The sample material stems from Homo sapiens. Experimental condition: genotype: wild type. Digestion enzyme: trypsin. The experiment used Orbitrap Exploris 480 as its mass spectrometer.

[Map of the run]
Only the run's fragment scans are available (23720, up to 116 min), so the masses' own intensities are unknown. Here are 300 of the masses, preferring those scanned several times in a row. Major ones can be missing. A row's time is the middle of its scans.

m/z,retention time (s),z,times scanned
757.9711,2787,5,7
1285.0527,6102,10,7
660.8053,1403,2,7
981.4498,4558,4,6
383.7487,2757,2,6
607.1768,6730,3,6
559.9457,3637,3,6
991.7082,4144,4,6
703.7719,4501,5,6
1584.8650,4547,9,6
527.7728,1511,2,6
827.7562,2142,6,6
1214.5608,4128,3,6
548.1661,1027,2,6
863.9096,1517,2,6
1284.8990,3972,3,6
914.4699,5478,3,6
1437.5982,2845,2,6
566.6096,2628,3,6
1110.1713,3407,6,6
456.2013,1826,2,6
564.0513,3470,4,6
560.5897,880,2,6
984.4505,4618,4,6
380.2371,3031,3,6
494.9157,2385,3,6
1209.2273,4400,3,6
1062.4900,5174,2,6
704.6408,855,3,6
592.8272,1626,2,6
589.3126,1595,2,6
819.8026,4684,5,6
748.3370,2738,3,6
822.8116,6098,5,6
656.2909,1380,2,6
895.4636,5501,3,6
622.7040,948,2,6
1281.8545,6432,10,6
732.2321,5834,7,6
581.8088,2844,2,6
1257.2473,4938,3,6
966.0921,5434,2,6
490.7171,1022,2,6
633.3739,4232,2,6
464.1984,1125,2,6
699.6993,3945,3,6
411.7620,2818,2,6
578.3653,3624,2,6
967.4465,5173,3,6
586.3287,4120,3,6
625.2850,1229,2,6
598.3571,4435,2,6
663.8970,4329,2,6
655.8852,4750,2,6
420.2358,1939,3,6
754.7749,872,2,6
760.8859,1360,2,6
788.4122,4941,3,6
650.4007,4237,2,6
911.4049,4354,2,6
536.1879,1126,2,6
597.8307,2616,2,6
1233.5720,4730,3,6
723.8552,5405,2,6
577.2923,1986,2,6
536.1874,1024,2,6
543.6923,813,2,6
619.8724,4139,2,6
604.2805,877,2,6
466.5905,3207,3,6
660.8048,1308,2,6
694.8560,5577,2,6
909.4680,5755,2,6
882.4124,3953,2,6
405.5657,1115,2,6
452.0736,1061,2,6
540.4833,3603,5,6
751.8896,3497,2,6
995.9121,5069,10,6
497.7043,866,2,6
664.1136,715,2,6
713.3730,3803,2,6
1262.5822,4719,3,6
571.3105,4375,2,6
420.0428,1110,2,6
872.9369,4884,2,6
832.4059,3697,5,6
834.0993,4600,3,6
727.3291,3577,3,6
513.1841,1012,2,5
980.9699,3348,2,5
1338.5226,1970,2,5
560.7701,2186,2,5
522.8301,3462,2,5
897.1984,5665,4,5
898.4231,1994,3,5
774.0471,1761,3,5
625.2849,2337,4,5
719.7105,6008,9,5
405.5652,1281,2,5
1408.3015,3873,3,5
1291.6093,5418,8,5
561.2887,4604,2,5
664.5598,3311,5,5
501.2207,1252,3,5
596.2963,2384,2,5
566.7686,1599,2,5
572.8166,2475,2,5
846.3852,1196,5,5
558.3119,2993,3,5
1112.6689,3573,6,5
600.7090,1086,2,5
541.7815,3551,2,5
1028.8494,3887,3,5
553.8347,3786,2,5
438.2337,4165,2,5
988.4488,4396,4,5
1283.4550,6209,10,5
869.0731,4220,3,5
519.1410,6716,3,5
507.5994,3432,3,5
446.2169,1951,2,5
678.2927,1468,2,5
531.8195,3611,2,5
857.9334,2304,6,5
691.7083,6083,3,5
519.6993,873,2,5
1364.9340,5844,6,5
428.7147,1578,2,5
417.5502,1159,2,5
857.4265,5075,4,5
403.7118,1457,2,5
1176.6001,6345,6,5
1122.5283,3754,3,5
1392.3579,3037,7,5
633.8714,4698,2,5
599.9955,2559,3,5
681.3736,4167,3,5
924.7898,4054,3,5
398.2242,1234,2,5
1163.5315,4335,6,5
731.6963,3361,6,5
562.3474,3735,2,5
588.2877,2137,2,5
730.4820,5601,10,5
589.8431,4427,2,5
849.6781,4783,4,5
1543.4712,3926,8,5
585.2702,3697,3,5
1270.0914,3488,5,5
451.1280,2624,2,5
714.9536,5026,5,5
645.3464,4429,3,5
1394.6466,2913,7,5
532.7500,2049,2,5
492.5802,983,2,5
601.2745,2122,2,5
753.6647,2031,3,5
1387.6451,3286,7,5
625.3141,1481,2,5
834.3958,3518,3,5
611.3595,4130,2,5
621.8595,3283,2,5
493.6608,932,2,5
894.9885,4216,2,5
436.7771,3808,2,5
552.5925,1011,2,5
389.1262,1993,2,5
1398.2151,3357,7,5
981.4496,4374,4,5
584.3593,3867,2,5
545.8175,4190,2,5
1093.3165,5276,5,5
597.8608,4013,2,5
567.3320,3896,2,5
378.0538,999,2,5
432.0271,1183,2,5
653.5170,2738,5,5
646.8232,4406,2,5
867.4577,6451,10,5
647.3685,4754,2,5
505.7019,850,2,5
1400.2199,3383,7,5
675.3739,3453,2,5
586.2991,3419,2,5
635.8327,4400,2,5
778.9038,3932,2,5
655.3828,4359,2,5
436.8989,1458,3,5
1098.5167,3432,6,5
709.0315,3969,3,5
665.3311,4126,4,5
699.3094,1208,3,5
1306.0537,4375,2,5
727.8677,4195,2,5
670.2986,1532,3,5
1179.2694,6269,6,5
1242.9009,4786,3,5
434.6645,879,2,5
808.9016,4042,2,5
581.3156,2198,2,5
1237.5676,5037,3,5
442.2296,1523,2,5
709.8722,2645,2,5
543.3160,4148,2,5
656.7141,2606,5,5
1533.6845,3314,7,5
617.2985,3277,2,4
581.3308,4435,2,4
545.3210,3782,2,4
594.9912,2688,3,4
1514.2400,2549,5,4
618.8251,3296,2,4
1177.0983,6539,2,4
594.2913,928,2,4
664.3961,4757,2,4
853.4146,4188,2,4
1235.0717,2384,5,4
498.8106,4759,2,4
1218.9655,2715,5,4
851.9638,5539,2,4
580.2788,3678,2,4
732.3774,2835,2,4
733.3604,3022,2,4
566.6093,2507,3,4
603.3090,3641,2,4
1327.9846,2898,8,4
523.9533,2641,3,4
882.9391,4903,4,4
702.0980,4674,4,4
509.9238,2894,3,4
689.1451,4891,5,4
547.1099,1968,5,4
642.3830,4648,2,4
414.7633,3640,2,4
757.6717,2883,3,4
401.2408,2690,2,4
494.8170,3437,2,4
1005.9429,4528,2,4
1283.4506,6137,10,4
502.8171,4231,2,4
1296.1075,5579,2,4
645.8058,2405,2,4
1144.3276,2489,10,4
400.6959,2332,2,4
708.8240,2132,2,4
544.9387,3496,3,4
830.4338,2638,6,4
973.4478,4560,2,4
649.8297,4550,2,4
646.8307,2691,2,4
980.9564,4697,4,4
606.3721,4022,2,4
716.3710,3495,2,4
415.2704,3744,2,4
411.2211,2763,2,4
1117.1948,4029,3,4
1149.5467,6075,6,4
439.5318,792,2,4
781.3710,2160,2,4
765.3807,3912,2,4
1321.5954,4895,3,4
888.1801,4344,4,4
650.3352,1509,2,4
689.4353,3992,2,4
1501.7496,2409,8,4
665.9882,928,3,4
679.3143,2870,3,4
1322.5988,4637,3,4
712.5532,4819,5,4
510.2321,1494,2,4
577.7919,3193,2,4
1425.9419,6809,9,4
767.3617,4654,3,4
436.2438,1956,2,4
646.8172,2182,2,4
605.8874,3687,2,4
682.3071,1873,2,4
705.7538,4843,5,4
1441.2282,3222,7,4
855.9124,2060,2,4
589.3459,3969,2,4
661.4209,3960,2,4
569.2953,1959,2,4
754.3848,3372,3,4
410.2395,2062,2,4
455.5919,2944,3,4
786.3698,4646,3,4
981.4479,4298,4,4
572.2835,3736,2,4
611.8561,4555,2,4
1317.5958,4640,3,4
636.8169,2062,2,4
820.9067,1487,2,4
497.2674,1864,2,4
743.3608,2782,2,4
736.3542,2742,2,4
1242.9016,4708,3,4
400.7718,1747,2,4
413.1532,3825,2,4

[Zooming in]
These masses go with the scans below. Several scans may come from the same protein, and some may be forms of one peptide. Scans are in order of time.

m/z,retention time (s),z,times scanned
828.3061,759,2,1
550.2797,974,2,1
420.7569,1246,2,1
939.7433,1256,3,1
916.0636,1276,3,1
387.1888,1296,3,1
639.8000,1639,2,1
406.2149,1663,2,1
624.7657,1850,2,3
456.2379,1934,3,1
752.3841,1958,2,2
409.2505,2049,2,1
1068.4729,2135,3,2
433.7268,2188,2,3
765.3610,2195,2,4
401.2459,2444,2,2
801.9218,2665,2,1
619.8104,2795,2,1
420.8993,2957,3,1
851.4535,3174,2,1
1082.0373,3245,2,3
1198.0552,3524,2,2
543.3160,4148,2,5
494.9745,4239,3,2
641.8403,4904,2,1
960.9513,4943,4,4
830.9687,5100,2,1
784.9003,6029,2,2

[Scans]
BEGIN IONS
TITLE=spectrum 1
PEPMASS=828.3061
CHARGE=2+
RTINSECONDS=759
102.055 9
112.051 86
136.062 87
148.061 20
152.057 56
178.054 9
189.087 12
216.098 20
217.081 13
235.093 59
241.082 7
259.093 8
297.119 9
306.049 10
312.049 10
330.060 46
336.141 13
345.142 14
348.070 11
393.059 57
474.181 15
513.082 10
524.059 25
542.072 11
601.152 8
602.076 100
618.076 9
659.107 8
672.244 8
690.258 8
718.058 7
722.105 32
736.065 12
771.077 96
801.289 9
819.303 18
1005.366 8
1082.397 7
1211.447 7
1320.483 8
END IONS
Candidate peptides:
  SQEESEEGEEDATSE [firm]
From: Secretogranin-1 (CHGB, P05060)
Annotated peaks: 102.06 immonium E; 148.06 y1; 216.10 b2; 217.08 y2-H2O; 235.09 y2; 336.14 y3; 345.14 b3; 474.18 b4; 672.24 b6-H2O; 690.26 b6; 801.29 b7-H2O; 819.30 b7; 1005.37 b9; 1320.48 b12

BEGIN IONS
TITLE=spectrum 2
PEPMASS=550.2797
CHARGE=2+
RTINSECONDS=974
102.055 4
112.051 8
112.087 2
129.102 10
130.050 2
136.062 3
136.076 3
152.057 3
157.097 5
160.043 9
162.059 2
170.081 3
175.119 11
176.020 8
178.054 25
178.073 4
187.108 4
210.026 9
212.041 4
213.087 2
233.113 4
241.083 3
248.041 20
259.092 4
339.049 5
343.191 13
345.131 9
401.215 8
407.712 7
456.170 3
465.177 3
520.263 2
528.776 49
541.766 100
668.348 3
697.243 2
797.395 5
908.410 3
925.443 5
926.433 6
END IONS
Candidate peptides:
  (carb)-LEEQRPER [good]
From: Translationally-controlled tumor protein (TPT1, P13693) (or a close relative)
Annotated peaks: 102.06 immonium E; 112.09 immonium R-NH3; 129.10 a1; 157.10 b1; 175.12 y1; 241.08 EE-H2O internal; 259.09 EE internal; 343.19 y5^2; 401.22 y3; 407.71 y6^2; 541.77 precursor-NH3^2; 668.35 y5-NH3; 797.40 y6-NH3; 908.41 b7-NH3; 925.44 b7; 926.43 y7-NH3

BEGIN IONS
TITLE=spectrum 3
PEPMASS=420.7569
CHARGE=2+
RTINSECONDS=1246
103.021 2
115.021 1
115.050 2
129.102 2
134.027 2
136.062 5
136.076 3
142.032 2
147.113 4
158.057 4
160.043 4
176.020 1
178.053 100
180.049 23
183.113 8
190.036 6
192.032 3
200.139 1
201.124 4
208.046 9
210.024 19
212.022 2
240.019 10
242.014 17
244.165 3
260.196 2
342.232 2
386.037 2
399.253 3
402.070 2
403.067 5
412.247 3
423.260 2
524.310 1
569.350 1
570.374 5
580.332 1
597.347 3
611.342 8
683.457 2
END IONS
Candidate peptides:
  (carb)-NLARVPK [tentative]
From: Secretogranin-1 (CHGB, P05060), if the peptide is right
Annotated peaks: 129.10 y1-H2O; 147.11 y1; 158.06 b1; 244.17 y2; 342.23 y6^2; 412.25 precursor-NH3^2; 569.35 a5; 570.37 y5; 597.35 b5; 683.46 y6

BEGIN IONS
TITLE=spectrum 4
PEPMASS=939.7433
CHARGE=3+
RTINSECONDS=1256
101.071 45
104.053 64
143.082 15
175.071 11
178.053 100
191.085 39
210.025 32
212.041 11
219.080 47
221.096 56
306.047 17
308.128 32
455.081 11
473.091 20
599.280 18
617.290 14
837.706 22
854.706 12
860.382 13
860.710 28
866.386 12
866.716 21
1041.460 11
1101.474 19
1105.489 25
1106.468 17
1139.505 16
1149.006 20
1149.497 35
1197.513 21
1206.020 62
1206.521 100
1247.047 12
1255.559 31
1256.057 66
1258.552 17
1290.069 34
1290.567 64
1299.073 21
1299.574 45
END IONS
Candidate peptides:
  SSQGGSLPSEEKGHPQEESEESNVSMA [good]
From: Secretogranin-1 (CHGB, P05060)
Annotated peaks: 101.07 immonium Q; 104.05 immonium M; 175.07 b2; 221.10 y2; 308.13 y3; 599.28 b7-H2O; 617.29 b7; 1041.46 b11-H2O; 1105.49 b21^2; 1149.01 b22^2; 1149.50 b22^2+i; 1197.51 b23-NH3^2; 1206.02 b23^2; 1206.52 b23^2+i; 1247.05 b24-NH3^2; 1255.56 b24^2; 1256.06 b24^2+i; 1290.07 b25-H2O^2; 1290.57 b25-NH3^2; 1299.07 b25^2; 1299.57 b25^2+i

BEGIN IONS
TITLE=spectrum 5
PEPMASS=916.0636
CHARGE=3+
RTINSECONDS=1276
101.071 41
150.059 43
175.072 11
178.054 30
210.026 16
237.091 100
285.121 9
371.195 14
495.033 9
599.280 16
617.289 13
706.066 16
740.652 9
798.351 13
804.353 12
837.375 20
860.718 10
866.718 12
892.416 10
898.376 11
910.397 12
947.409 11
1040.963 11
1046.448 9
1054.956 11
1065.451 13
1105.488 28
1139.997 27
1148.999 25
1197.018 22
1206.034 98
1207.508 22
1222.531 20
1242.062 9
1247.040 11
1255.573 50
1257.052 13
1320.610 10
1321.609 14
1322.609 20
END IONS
Compared with scan 4, this peptide measures about 71.04 Da lighter. Recurring here: scan 4's b2, b7, b21^2 and b22^2. Moved by the same mass: scan 4's y2 to 150.06 (y1 here), y3 to 237.09 (y2 here).
Candidate peptides:
  SSQGGSLPSEEKGHPQEESEESNVSM [good]
From: Secretogranin-1 (CHGB, P05060)
Annotated peaks: 101.07 immonium Q; 150.06 y1; 175.07 b2; 237.09 y2; 285.12 b3-H2O; 599.28 b7-H2O; 617.29 b7; 910.40 precursor-NH3^3; 1040.96 b20^2; 1065.45 y19^2; 1105.49 b21^2; 1140.00 b22-H2O^2; 1149.00 b22^2; 1197.02 b23-H2O^2; 1222.53 y23^2; 1247.04 b24-NH3^2

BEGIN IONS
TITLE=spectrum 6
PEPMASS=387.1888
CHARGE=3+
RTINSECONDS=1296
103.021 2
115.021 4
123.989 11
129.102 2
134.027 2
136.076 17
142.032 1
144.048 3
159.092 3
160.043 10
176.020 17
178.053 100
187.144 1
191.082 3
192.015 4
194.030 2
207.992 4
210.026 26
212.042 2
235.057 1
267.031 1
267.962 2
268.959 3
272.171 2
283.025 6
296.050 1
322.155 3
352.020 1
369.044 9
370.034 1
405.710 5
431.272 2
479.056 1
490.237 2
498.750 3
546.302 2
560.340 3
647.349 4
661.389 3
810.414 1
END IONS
Candidate peptides:
  YWYTDQRK [good]
From: Asparagine--tRNA ligase, cytoplasmic (NARS1, O43776)
Annotated peaks: 129.10 y1-H2O; 136.08 immonium Y; 159.09 immonium W; 322.16 a2; 405.71 y6^2; 431.27 y3; 490.24 y7-NH3^2; 498.75 y7^2; 546.30 y4; 647.35 y5; 810.41 y6

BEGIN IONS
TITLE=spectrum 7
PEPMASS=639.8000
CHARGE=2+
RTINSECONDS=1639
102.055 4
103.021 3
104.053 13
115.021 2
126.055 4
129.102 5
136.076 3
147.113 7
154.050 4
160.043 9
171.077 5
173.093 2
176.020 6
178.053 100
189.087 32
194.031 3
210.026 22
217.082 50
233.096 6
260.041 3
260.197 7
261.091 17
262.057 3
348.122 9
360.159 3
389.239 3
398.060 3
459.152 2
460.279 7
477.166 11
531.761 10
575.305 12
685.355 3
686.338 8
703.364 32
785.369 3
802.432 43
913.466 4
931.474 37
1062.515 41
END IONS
Candidate peptides:
  SEMEVQDAELK [firm]
From: Proliferation-associated protein 2G4 (PA2G4, Q9UQ80)
Annotated peaks: 102.06 immonium E; 104.05 immonium M; 129.10 y1-H2O; 147.11 y1; 189.09 a2; 217.08 b2; 233.10 EM-CO internal; 260.20 y2; 261.09 EM internal; 348.12 b3; 360.16 MEV internal; 389.24 y3; 459.15 b4-H2O; 460.28 y4; 477.17 b4; 531.76 y9^2; 575.31 y5; 685.36 y6-H2O; 686.34 y6-NH3; 703.36 y6; 802.43 y7; 913.47 y8-H2O; 931.47 y8; 1062.52 y9

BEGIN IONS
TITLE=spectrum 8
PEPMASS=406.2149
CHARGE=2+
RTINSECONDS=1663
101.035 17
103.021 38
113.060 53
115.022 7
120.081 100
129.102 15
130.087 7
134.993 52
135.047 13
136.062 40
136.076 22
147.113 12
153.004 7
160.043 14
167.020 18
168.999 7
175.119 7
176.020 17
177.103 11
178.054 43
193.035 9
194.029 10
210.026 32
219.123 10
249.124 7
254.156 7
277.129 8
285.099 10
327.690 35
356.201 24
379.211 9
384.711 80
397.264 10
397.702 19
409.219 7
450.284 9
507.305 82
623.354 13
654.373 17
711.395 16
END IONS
Candidate peptides:
  (carb)-GGFGFRK [good]
From: Eukaryotic translation initiation factor 4H (EIF4H, Q15056)
Annotated peaks: 101.04 b1; 120.08 immonium F; 129.10 y1-H2O; 130.09 y1-NH3; 147.11 y1; 254.16 y4^2; 277.13 a3; 327.69 y5^2; 356.20 y6^2; 397.70 precursor-NH3^2; 450.28 y3; 507.31 y4; 654.37 y5; 711.40 y6

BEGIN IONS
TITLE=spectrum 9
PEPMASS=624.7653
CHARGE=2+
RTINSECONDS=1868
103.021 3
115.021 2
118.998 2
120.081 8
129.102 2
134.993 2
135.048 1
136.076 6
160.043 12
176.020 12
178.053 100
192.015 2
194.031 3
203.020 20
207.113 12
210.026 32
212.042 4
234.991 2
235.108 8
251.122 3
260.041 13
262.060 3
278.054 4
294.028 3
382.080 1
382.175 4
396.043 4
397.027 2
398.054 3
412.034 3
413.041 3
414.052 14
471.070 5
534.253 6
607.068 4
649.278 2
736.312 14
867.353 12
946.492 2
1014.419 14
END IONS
Candidate peptides:
  AYFMSDTREE [firm]
From: Secretogranin-1 (CHGB, P05060)
Annotated peaks: 120.08 immonium F; 136.08 immonium Y; 207.11 a2; 235.11 b2; 382.18 b3; 534.25 y4; 649.28 y5; 736.31 y6; 867.35 y7; 1014.42 y8

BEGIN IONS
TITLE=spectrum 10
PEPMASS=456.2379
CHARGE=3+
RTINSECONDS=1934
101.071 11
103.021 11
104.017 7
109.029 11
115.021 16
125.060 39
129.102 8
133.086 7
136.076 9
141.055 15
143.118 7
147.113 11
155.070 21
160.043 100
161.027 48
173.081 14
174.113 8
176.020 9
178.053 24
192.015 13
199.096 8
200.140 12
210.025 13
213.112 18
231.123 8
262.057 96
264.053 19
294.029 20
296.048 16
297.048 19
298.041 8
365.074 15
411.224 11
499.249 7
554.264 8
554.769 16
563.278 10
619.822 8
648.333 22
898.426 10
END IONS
Candidate peptides:
  AGLQVYNKC(cam)WK [good]
From: CD59 glycoprotein (CD59, P13987)
Annotated peaks: 101.07 a2; 129.10 y1-H2O; 136.08 immonium Y; 147.11 y1; 499.25 y7^2; 554.77 y8-NH3^2; 563.28 y8^2; 619.82 y9^2; 648.33 y10^2; 898.43 y6

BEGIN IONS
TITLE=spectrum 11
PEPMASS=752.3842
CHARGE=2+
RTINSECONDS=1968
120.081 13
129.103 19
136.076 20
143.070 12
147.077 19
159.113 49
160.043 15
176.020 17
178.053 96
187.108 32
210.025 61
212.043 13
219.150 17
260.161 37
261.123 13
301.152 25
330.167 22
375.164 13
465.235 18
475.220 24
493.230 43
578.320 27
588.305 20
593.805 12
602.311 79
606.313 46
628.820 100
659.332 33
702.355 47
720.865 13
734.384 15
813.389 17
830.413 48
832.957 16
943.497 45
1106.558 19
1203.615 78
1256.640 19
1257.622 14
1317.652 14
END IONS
Candidate peptides:
  SVNPYLQGQRLDN [firm]
From: Neuroendocrine protein 7B2 (SCG5, P05408)
Annotated peaks: 136.08 immonium Y; 159.11 a2; 187.11 b2; 261.12 PY internal; 301.15 b3; 375.16 NPY internal; 602.31 y10^2; 659.33 y11^2; 702.36 y6; 813.39 y7-NH3; 830.41 y7; 943.50 y8; 1106.56 y9; 1203.62 y10; 1317.65 y11

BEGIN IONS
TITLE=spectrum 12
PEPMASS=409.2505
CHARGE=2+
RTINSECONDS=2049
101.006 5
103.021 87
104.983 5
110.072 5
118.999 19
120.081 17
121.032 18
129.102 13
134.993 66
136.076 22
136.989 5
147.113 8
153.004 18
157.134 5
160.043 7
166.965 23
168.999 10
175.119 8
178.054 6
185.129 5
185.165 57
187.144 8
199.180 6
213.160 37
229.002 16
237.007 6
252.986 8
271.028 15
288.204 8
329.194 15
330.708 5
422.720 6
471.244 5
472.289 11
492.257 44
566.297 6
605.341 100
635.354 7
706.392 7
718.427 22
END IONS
Candidate peptides:
  VLLYGPR [firm]
From: Ubiquitin carboxyl-terminal hydrolase 14 (USP14, P54578)
Annotated peaks: 136.08 immonium Y; 175.12 y1; 185.17 a2; 213.16 b2; 329.19 y3; 492.26 y4; 605.34 y5; 718.43 y6

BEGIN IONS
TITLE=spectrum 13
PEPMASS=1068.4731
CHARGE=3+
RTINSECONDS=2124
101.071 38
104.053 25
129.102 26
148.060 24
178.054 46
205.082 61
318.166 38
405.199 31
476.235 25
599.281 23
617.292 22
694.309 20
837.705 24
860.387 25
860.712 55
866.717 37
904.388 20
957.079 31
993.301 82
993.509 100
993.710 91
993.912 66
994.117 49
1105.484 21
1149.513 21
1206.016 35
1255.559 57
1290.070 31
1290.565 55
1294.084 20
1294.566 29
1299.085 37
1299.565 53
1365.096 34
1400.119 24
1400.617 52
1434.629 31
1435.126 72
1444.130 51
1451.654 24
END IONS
Against scan 4, this peptide measures about 386.19 Da heavier. Recurring here: that scan's b7, b21^2, b23^2, b24^2 and b25^2. Moved by the same mass: that scan's y3 to 694.31 (y7 here).
Candidate peptides:
  SSQGGSLPSEEKGHPQEESEESNVSMASLGE [good]
From: Secretogranin-1 (CHGB, P05060)
Annotated peaks: 101.07 immonium Q; 104.05 immonium M; 148.06 y1; 205.08 y2; 318.17 y3; 405.20 y4; 476.24 y5; 599.28 b7-H2O; 617.29 b7; 694.31 y7; 1105.48 b21^2; 1206.02 b23^2; 1255.56 b24^2; 1290.07 b25-H2O^2; 1290.57 b25-NH3^2; 1299.09 b25^2; 1400.12 b27^2; 1400.62 b27^2+i; 1434.63 b28-H2O^2; 1435.13 b28-NH3^2

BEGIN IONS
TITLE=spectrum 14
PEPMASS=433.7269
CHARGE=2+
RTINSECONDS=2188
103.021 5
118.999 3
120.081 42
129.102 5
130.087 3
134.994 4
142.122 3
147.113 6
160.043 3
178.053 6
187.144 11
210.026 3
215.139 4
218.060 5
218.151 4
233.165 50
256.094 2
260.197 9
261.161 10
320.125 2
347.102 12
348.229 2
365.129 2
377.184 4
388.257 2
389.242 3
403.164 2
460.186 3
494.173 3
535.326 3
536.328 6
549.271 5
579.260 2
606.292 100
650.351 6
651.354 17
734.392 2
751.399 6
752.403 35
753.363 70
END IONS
Candidate peptides:
  LFGC(cam)ELK [firm]
From: Nucleophosmin (NPM1, P06748)
Annotated peaks: 120.08 immonium F; 129.10 y1-H2O; 130.09 y1-NH3; 147.11 y1; 218.06 GC(cam) internal; 233.17 a2; 260.20 y2; 261.16 b2; 347.10 GC(cam)E internal; 365.13 FGC(cam) internal; 377.18 y6^2; 389.24 y3; 403.16 C(cam)EL internal; 460.19 GC(cam)EL internal; 494.17 FGC(cam)E internal; 549.27 y4; 606.29 y5; 753.36 y6

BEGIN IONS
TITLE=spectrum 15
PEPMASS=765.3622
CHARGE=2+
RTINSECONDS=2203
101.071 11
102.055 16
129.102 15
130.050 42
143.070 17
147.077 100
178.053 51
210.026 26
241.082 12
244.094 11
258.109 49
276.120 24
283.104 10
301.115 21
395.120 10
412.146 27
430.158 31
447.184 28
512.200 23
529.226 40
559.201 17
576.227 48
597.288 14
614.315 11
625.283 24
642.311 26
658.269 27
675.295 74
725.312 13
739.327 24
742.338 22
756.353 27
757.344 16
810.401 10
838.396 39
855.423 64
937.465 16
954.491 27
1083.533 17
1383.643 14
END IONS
Candidate peptides:
  LGEDNINVVEGNEQ [firm]
From: Serine protease 1 (PRSS1, P00760, Bos taurus), a common contaminant
Annotated peaks: 101.07 immonium Q; 102.06 immonium E; 130.05 y1-NH3; 147.08 y1; 244.09 NE internal; 258.11 y2-H2O; 276.12 y2; 283.10 EGN-H2O internal; 301.12 EGN internal; 430.16 y4-NH3; 447.18 y4; 512.20 b5-NH3; 529.23 b5; 559.20 y5-NH3; 576.23 y5; 614.32 a6; 625.28 b6-NH3; 642.31 b6; 658.27 y6-NH3; 675.30 y6; 739.33 b7-NH3; 756.35 b7; 757.34 y7-NH3; 838.40 b8-NH3; 855.42 b8; 937.47 b9-NH3; 954.49 b9; 1083.53 b10; 1383.64 b13

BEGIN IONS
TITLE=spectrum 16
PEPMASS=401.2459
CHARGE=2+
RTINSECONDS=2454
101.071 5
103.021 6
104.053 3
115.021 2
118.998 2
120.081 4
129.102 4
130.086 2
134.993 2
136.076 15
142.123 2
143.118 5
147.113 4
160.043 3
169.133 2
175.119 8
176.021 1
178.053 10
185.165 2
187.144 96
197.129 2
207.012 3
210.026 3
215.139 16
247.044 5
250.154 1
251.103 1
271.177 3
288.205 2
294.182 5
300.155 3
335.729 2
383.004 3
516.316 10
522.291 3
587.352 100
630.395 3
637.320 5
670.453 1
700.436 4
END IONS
Candidate peptides:
  TIADIIR [firm]
From: T-complex protein 1 subunit gamma (CCT3, P49368) (or a close relative)
Annotated peaks: 175.12 y1; 187.14 a2; 197.13 b2-H2O; 215.14 b2; 271.18 y2-NH3; 288.21 y2; 294.18 y5^2; 300.16 IAD internal; 516.32 y4; 587.35 y5; 700.44 y6

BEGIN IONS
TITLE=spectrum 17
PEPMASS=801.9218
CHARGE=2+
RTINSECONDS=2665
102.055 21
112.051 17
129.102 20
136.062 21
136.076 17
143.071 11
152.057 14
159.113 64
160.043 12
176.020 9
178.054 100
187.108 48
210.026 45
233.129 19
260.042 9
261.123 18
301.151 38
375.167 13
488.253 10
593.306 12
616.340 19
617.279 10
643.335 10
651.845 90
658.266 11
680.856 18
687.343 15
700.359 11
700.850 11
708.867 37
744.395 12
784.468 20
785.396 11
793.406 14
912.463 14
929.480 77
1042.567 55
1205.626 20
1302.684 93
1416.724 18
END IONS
Against scan 11, the neutral mass is about 99.08 Da heavier. The peaks in common include scan 11's b2 and b3. Moved by the same mass, divided by the ion's charge: scan 11's y7 to 929.48 (y8 here), y8 to 1042.57 (y9 here), y9 to 1205.63 (y10 here), y10 to 1302.68 (y11 here), y10^2 to 651.85 (y11^2 here).
Candidate peptides:
  SVNPYLQGQRLDNV [firm]
From: Neuroendocrine protein 7B2 (SCG5, P05408)
Annotated peaks: 136.08 immonium Y; 159.11 a2; 187.11 b2; 233.13 PY-CO internal; 261.12 PY internal; 301.15 b3; 375.17 NPY internal; 488.25 NPYL internal; 616.34 y5; 643.34 y11-NH3^2; 651.85 y11^2; 687.34 PYLQGQ internal; 700.36 y12-NH3^2; 708.87 y12^2; 744.40 y6; 793.41 precursor-NH3^2; 912.46 y8-NH3; 929.48 y8; 1042.57 y9; 1205.63 y10; 1302.68 y11; 1416.72 y12

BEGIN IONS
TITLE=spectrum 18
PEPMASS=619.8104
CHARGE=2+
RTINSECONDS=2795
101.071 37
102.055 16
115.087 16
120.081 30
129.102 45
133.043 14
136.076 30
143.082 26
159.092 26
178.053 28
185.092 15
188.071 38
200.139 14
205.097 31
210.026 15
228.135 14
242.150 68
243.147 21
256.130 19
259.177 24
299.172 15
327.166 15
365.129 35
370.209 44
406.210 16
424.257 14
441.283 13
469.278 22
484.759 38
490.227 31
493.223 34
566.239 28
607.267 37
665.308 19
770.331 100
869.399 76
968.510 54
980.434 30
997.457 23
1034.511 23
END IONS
Candidate peptides:
  AGLQVYNKC(cam)W [firm]
From: CD59 glycoprotein (CD59, P13987)
Annotated peaks: 101.07 a2; 133.04 immonium C(cam); 136.08 immonium Y; 159.09 immonium W; 200.14 QV-CO internal; 205.10 y1; 228.14 QV internal; 242.15 b3; 243.15 NK internal; 299.17 GLQ internal; 365.13 y2; 370.21 b4; 406.21 YNK internal; 441.28 a5; 469.28 b5; 493.22 y3; 566.24 YNKC(cam) internal; 607.27 y4; 770.33 y5; 869.40 y6; 980.43 y7-NH3; 997.46 y7; 1034.51 b9

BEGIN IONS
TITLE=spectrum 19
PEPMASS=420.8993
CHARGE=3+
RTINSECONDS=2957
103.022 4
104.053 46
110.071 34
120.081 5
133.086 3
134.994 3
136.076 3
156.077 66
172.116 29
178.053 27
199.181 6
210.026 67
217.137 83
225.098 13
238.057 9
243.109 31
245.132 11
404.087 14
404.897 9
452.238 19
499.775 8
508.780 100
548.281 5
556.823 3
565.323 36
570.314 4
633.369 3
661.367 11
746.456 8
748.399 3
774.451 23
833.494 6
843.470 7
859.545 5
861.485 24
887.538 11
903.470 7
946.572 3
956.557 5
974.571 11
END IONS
Candidate peptides:
  MIIYRDLISH [firm]
From: Translationally-controlled tumor protein (TPT1, P13693)
Annotated peaks: 104.05 immonium M; 110.07 immonium H; 136.08 immonium Y; 156.08 y1; 217.14 a2; 225.10 y2-H2O; 243.11 y2; 245.13 b2; 452.24 y7^2; 499.78 y8-H2O^2; 508.78 y8^2; 548.28 IYRD internal; 565.32 y9^2; 903.47 y7

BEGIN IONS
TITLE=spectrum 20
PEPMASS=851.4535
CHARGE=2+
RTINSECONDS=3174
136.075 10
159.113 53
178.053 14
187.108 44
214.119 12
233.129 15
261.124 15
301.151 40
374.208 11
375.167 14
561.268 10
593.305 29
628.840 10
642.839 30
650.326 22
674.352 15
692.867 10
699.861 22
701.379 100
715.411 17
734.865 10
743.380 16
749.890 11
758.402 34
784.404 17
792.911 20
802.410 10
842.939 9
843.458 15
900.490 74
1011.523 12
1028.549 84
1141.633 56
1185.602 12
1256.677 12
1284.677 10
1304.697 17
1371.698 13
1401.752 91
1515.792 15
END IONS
Relative to scan 17, the neutral mass is about 99.06 Da heavier. The peaks in common include that scan's b2 and b3. Shifted by that mass: scan 17's y5 to 715.41 (y6 here), y8 to 1028.55 (y9 here), y9 to 1141.63 (y10 here), y10 to 1304.70 (y11 here), y11 to 1401.75 (y12 here).
Candidate peptides:
  SVNPYLQGQRLDNVV [firm]
From: Neuroendocrine protein 7B2 (SCG5, P05408)
Annotated peaks: 136.08 immonium Y; 159.11 a2; 187.11 b2; 214.12 VN internal; 233.13 PY-CO internal; 261.12 PY internal; 301.15 b3; 374.21 PYL internal; 375.17 NPY internal; 561.27 b5; 628.84 b11^2; 674.35 b6; 692.87 y12-NH3^2; 701.38 y12^2; 715.41 y6; 734.87 b13-NH3^2; 743.38 b13^2; 749.89 y13-NH3^2; 758.40 y13^2; 784.40 b7-H2O; 792.91 b14^2; 802.41 b7; 842.94 precursor-NH3^2; 900.49 y8; 1011.52 y9-NH3; 1028.55 y9; 1141.63 y10; 1256.68 b11; 1304.70 y11; 1371.70 b12; 1401.75 y12; 1515.79 y13

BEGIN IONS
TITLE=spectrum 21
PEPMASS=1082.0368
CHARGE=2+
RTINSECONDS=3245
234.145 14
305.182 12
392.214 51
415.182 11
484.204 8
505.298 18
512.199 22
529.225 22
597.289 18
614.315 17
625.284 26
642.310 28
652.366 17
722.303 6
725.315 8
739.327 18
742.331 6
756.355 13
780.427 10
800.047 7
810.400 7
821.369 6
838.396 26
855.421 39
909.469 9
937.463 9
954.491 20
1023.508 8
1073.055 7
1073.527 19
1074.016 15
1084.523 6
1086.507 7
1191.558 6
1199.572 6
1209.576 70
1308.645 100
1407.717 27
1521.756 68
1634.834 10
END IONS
Compared with scan 15, the neutral mass is about 633.35 Da heavier. Shared peaks include that scan's b5, b6, b7, b8 and b9. Moved by the same mass: that scan's y1 to 780.43 (y7 here), y2 to 909.47 (y8 here), y5 to 1209.58 (y11 here), y6 to 1308.65 (y12 here).
Candidate peptides:
  LGEDNINVVEGNEQFISASK [firm]
From: Serine protease 1 (PRSS1, P00760, Bos taurus), a common contaminant
Annotated peaks: 234.15 y2; 305.18 y3; 392.21 y4; 415.18 b4; 505.30 y5; 512.20 b5-NH3; 529.23 b5; 614.32 a6; 625.28 b6-NH3; 642.31 b6; 652.37 y6; 739.33 b7-NH3; 756.36 b7; 780.43 y7; 838.40 b8-NH3; 855.42 b8; 909.47 y8; 937.46 b9-NH3; 954.49 b9; 1023.51 y9; 1073.53 precursor-NH3^2; 1191.56 y11-H2O; 1209.58 y11; 1308.65 y12; 1407.72 y13; 1521.76 y14; 1634.83 y15

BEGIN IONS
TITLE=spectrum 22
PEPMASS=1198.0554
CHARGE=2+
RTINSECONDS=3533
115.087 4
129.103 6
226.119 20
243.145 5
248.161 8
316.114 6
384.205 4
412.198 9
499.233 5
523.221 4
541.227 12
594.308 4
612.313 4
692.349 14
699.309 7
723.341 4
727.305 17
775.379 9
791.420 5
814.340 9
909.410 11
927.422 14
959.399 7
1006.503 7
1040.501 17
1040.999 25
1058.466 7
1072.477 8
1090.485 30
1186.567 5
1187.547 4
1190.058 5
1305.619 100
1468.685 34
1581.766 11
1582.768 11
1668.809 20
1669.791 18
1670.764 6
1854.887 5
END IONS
Candidate peptides:
  ADEPQWSLYPSDSQVSEEVKT [firm]
From: Secretogranin-1 (CHGB, P05060)
Annotated peaks: 226.12 PQ internal; 248.16 y2; 316.11 b3; 412.20 PQW internal; 499.23 PQWS internal; 523.22 b5-H2O; 541.23 b5; 612.31 PQWSL internal; 692.35 y6; 699.31 a6; 727.31 b6; 775.38 PQWSLY internal; 791.42 y7; 814.34 b7; 909.41 b8-H2O; 927.42 b8; 1006.50 y9; 1040.50 y18^2; 1041.00 y18^2+i; 1072.48 b9-H2O; 1090.49 b9; 1187.55 b10; 1305.62 y12; 1468.69 y13; 1581.77 y14; 1582.77 y14+i; 1668.81 y15; 1854.89 y16

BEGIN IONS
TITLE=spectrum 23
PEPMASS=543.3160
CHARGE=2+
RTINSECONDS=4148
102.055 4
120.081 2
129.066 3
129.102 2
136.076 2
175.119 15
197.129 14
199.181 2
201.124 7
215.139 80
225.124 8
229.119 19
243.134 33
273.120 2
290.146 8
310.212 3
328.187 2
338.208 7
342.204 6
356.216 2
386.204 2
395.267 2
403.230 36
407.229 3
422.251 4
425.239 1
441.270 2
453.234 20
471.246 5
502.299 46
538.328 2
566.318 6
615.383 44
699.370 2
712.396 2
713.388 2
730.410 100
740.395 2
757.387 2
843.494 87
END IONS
Candidate peptides:
  EIIDLVLDR [firm]
From: Tubulin alpha-1B chain (TUBA1B, P68363) (or a close relative)
Annotated peaks: 102.06 a1; 175.12 y1; 201.12 ID-CO internal; 215.14 a2; 225.12 b2-H2O; 229.12 ID internal; 243.13 b2; 273.12 y2-NH3; 290.15 y2; 328.19 DLV internal; 338.21 b3-H2O; 342.20 IID internal; 356.22 b3; 386.20 y3-NH3; 403.23 y3; 422.25 y7^2; 441.27 IDLV internal; 453.23 b4-H2O; 471.25 b4; 502.30 y4; 566.32 b5-H2O; 615.38 y5; 712.40 y6-H2O; 713.39 y6-NH3; 730.41 y6; 843.49 y7

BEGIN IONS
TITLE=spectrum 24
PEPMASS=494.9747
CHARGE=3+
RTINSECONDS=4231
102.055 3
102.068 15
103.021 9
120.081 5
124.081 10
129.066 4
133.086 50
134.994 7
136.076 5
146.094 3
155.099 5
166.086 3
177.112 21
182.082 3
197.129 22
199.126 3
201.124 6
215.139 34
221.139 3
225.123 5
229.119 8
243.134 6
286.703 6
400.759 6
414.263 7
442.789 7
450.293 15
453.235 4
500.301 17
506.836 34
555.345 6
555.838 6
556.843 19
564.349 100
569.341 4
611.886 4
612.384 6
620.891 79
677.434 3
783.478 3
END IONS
Candidate peptides:
  EIIDLVLDRIRK [firm]
From: Tubulin alpha-1B chain (TUBA1B, P68363) (or a close relative)
Annotated peaks: 102.06 a1; 201.12 ID-CO internal; 215.14 a2; 225.12 b2-H2O; 229.12 ID internal; 243.13 b2; 286.70 y4^2; 400.76 y6^2; 414.26 y10^3; 450.29 y7^2; 453.24 b4-H2O; 506.84 y8^2; 555.35 y9-H2O^2; 555.84 y9-NH3^2; 564.35 y9^2; 611.89 y10-H2O^2; 612.38 y10-NH3^2; 620.89 y10^2; 677.43 y11^2; 783.48 y6-NH3

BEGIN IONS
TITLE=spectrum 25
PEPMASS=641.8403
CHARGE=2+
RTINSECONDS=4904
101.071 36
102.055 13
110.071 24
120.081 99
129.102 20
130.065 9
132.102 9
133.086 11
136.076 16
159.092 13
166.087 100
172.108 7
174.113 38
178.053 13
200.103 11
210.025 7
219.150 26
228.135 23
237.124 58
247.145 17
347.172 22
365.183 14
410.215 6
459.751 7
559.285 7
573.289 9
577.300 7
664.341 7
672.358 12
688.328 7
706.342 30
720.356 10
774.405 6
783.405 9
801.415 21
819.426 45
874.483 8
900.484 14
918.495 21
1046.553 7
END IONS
Candidate peptides:
  VFTTQELVQAF [firm]
From: Activator of 90 kDa heat shock protein ATPase homolog 1 (AHSA1, O95433)
Annotated peaks: 101.07 immonium Q; 102.06 immonium E; 120.08 immonium F; 166.09 y1; 172.11 QA-CO internal; 200.10 QA internal; 219.15 a2; 228.14 VQ internal; 237.12 y2; 247.15 b2; 347.17 y3-H2O; 365.18 y3; 559.29 b5-H2O; 577.30 b5; 688.33 b6-H2O; 706.34 b6; 801.42 b7-H2O; 819.43 b7; 900.48 b8-H2O; 918.50 b8; 1046.55 b9

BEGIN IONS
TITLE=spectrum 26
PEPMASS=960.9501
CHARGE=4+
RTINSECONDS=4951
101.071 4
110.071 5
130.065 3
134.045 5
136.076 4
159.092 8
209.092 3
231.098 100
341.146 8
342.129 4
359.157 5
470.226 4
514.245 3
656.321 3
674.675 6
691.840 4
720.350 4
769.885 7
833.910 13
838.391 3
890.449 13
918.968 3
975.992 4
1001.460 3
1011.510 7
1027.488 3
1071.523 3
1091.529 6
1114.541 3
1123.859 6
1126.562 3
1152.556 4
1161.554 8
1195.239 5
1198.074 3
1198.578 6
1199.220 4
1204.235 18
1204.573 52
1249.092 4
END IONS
Candidate peptides:
  MREC(cam)ISIHVGQAGVQIGNAC(cam)WELYC(cam)LEHGIQPD [firm]
From: Tubulin alpha-1B chain (TUBA1B, P68363) (or a close relative)
Annotated peaks: 101.07 immonium Q; 110.07 immonium H; 134.05 y1; 136.08 immonium Y; 159.09 immonium W; 231.10 y2; 341.15 y3-H2O; 342.13 y3-NH3; 359.16 y3; 514.25 b8^2; 656.32 b11^2; 674.68 b19^3; 691.84 b12^2; 720.35 b13^2; 769.89 b14^2; 833.91 b15^2; 890.45 b16^2; 918.97 b17^2; 975.99 b18^2; 1011.51 b19^2; 1027.49 b8; 1091.53 b20^2; 1123.86 b29^3; 1126.56 b9; 1161.55 b30^3; 1204.24 b31^3; 1204.57 b31^3+i; 1249.09 b22^2

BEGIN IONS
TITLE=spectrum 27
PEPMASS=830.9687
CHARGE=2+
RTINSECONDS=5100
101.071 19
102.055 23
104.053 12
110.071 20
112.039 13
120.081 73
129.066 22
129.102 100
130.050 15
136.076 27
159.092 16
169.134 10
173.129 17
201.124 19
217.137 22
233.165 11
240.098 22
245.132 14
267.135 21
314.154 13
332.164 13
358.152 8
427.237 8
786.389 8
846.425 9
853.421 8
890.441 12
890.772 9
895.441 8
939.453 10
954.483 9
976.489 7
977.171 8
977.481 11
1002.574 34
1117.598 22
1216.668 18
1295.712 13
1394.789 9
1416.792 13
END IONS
Candidate peptides:
  IMSIVDPNRLGVVTF [good]
From: Alpha-actinin-1 (ACTN1, P12814)
Annotated peaks: 104.05 immonium M; 120.08 immonium F; 173.13 SI-CO internal; 201.12 SI internal; 217.14 a2; 245.13 b2; 267.14 y2; 314.15 b3-H2O; 332.16 b3; 427.24 b4-H2O; 853.42 b8-NH3; 1002.57 y9; 1117.60 y10; 1216.67 y11; 1295.71 b12; 1394.79 b13; 1416.79 y13

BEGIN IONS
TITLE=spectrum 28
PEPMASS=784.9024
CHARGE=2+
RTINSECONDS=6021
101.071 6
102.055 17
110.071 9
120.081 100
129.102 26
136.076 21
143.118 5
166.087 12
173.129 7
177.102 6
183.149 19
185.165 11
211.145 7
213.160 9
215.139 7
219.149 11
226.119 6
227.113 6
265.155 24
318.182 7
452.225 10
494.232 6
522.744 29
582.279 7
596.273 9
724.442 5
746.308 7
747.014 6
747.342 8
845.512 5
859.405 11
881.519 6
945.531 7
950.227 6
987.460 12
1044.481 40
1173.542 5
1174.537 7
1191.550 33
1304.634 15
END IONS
Candidate peptides:
  LADQC(cam)TGLQGFLVF [good]
From: Tubulin alpha-1B chain (TUBA1B, P68363) (or a close relative)
Annotated peaks: 101.07 immonium Q; 120.08 immonium F; 166.09 y1; 185.17 LV-CO internal; 213.16 LV internal; 265.16 y2; 318.18 GFL internal; 859.41 b8; 987.46 b9; 1044.48 b10; 1173.54 b11-H2O; 1174.54 b11-H2O+i; 1191.55 b11; 1304.63 b12

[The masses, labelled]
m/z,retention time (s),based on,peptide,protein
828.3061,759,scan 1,SQEESEEGEEDATSE,CHGB
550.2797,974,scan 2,(carb)-LEEQRPER,TPT1 (or a close relative)
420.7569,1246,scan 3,(carb)-NLARVPK (only a guess),"CHGB, if the peptide is right"
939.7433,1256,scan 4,SSQGGSLPSEEKGHPQEESEESNVSMA,CHGB
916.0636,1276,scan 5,SSQGGSLPSEEKGHPQEESEESNVSM,CHGB
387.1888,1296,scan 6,YWYTDQRK,NARS1
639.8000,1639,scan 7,SEMEVQDAELK,PA2G4
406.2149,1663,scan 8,(carb)-GGFGFRK,EIF4H
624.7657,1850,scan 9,AYFMSDTREE,CHGB
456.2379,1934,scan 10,AGLQVYNKC(cam)WK,CD59
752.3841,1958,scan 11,SVNPYLQGQRLDN,SCG5
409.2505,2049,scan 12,VLLYGPR,USP14
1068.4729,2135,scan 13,SSQGGSLPSEEKGHPQEESEESNVSMASLGE,CHGB
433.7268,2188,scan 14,LFGC(cam)ELK,NPM1
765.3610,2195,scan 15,LGEDNINVVEGNEQ,"PRSS1 of Bos taurus, a contaminant"
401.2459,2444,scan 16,TIADIIR,CCT3 (or a close relative)
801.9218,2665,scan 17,SVNPYLQGQRLDNV,SCG5
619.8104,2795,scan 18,AGLQVYNKC(cam)W,CD59
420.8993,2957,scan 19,MIIYRDLISH,TPT1
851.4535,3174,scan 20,SVNPYLQGQRLDNVV,SCG5
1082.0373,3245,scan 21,LGEDNINVVEGNEQFISASK,"PRSS1 of Bos taurus, a contaminant"
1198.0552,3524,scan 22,ADEPQWSLYPSDSQVSEEVKT,CHGB
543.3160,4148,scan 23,EIIDLVLDR,TUBA1B (or a close relative)
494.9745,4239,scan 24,EIIDLVLDRIRK,TUBA1B (or a close relative)
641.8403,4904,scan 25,VFTTQELVQAF,AHSA1
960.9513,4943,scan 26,MREC(cam)ISIHVGQAGVQIGNAC(cam)WELYC(cam)LEHGIQPD,TUBA1B (or a close relative)
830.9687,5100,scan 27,IMSIVDPNRLGVVTF,ACTN1
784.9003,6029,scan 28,LADQC(cam)TGLQGFLVF,TUBA1B (or a close relative)

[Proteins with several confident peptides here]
- Scans 1, 4, 5, 9, 13 and 22: 6 peptides of Secretogranin-1 (CHGB, P05060). These scans cover residues 134-154, 259-273, 293-323 and 428-437 of its 677 residues. Scan 3 may belong here too.
- Scans 2 and 19: 2 peptides of Translationally-controlled tumor protein (TPT1, P13693). These scans cover residues 1-10 and 103-110 of its 172 residues. 1 of the peptides could also come from a close relative.
- Scans 10 and 18: 2 peptides of CD59 glycoprotein (CD59, P13987). These scans cover residues 56-66 of its 128 residues.
- Scans 11, 17 and 20: 3 peptides of Neuroendocrine protein 7B2 (SCG5, P05408). These scans cover residues 182-196 of its 212 residues.
- Scans 15 and 21: 2 peptides of Serine protease 1 (PRSS1, P00760, Bos taurus), a common contaminant. These scans cover residues 73-92 of its 246 residues.
- Scans 23, 24, 26 and 28: 4 peptides of Tubulin alpha-1B chain (TUBA1B, P68363). These scans cover residues 1-33 and 113-138 of its 451 residues. Each could also come from a close relative.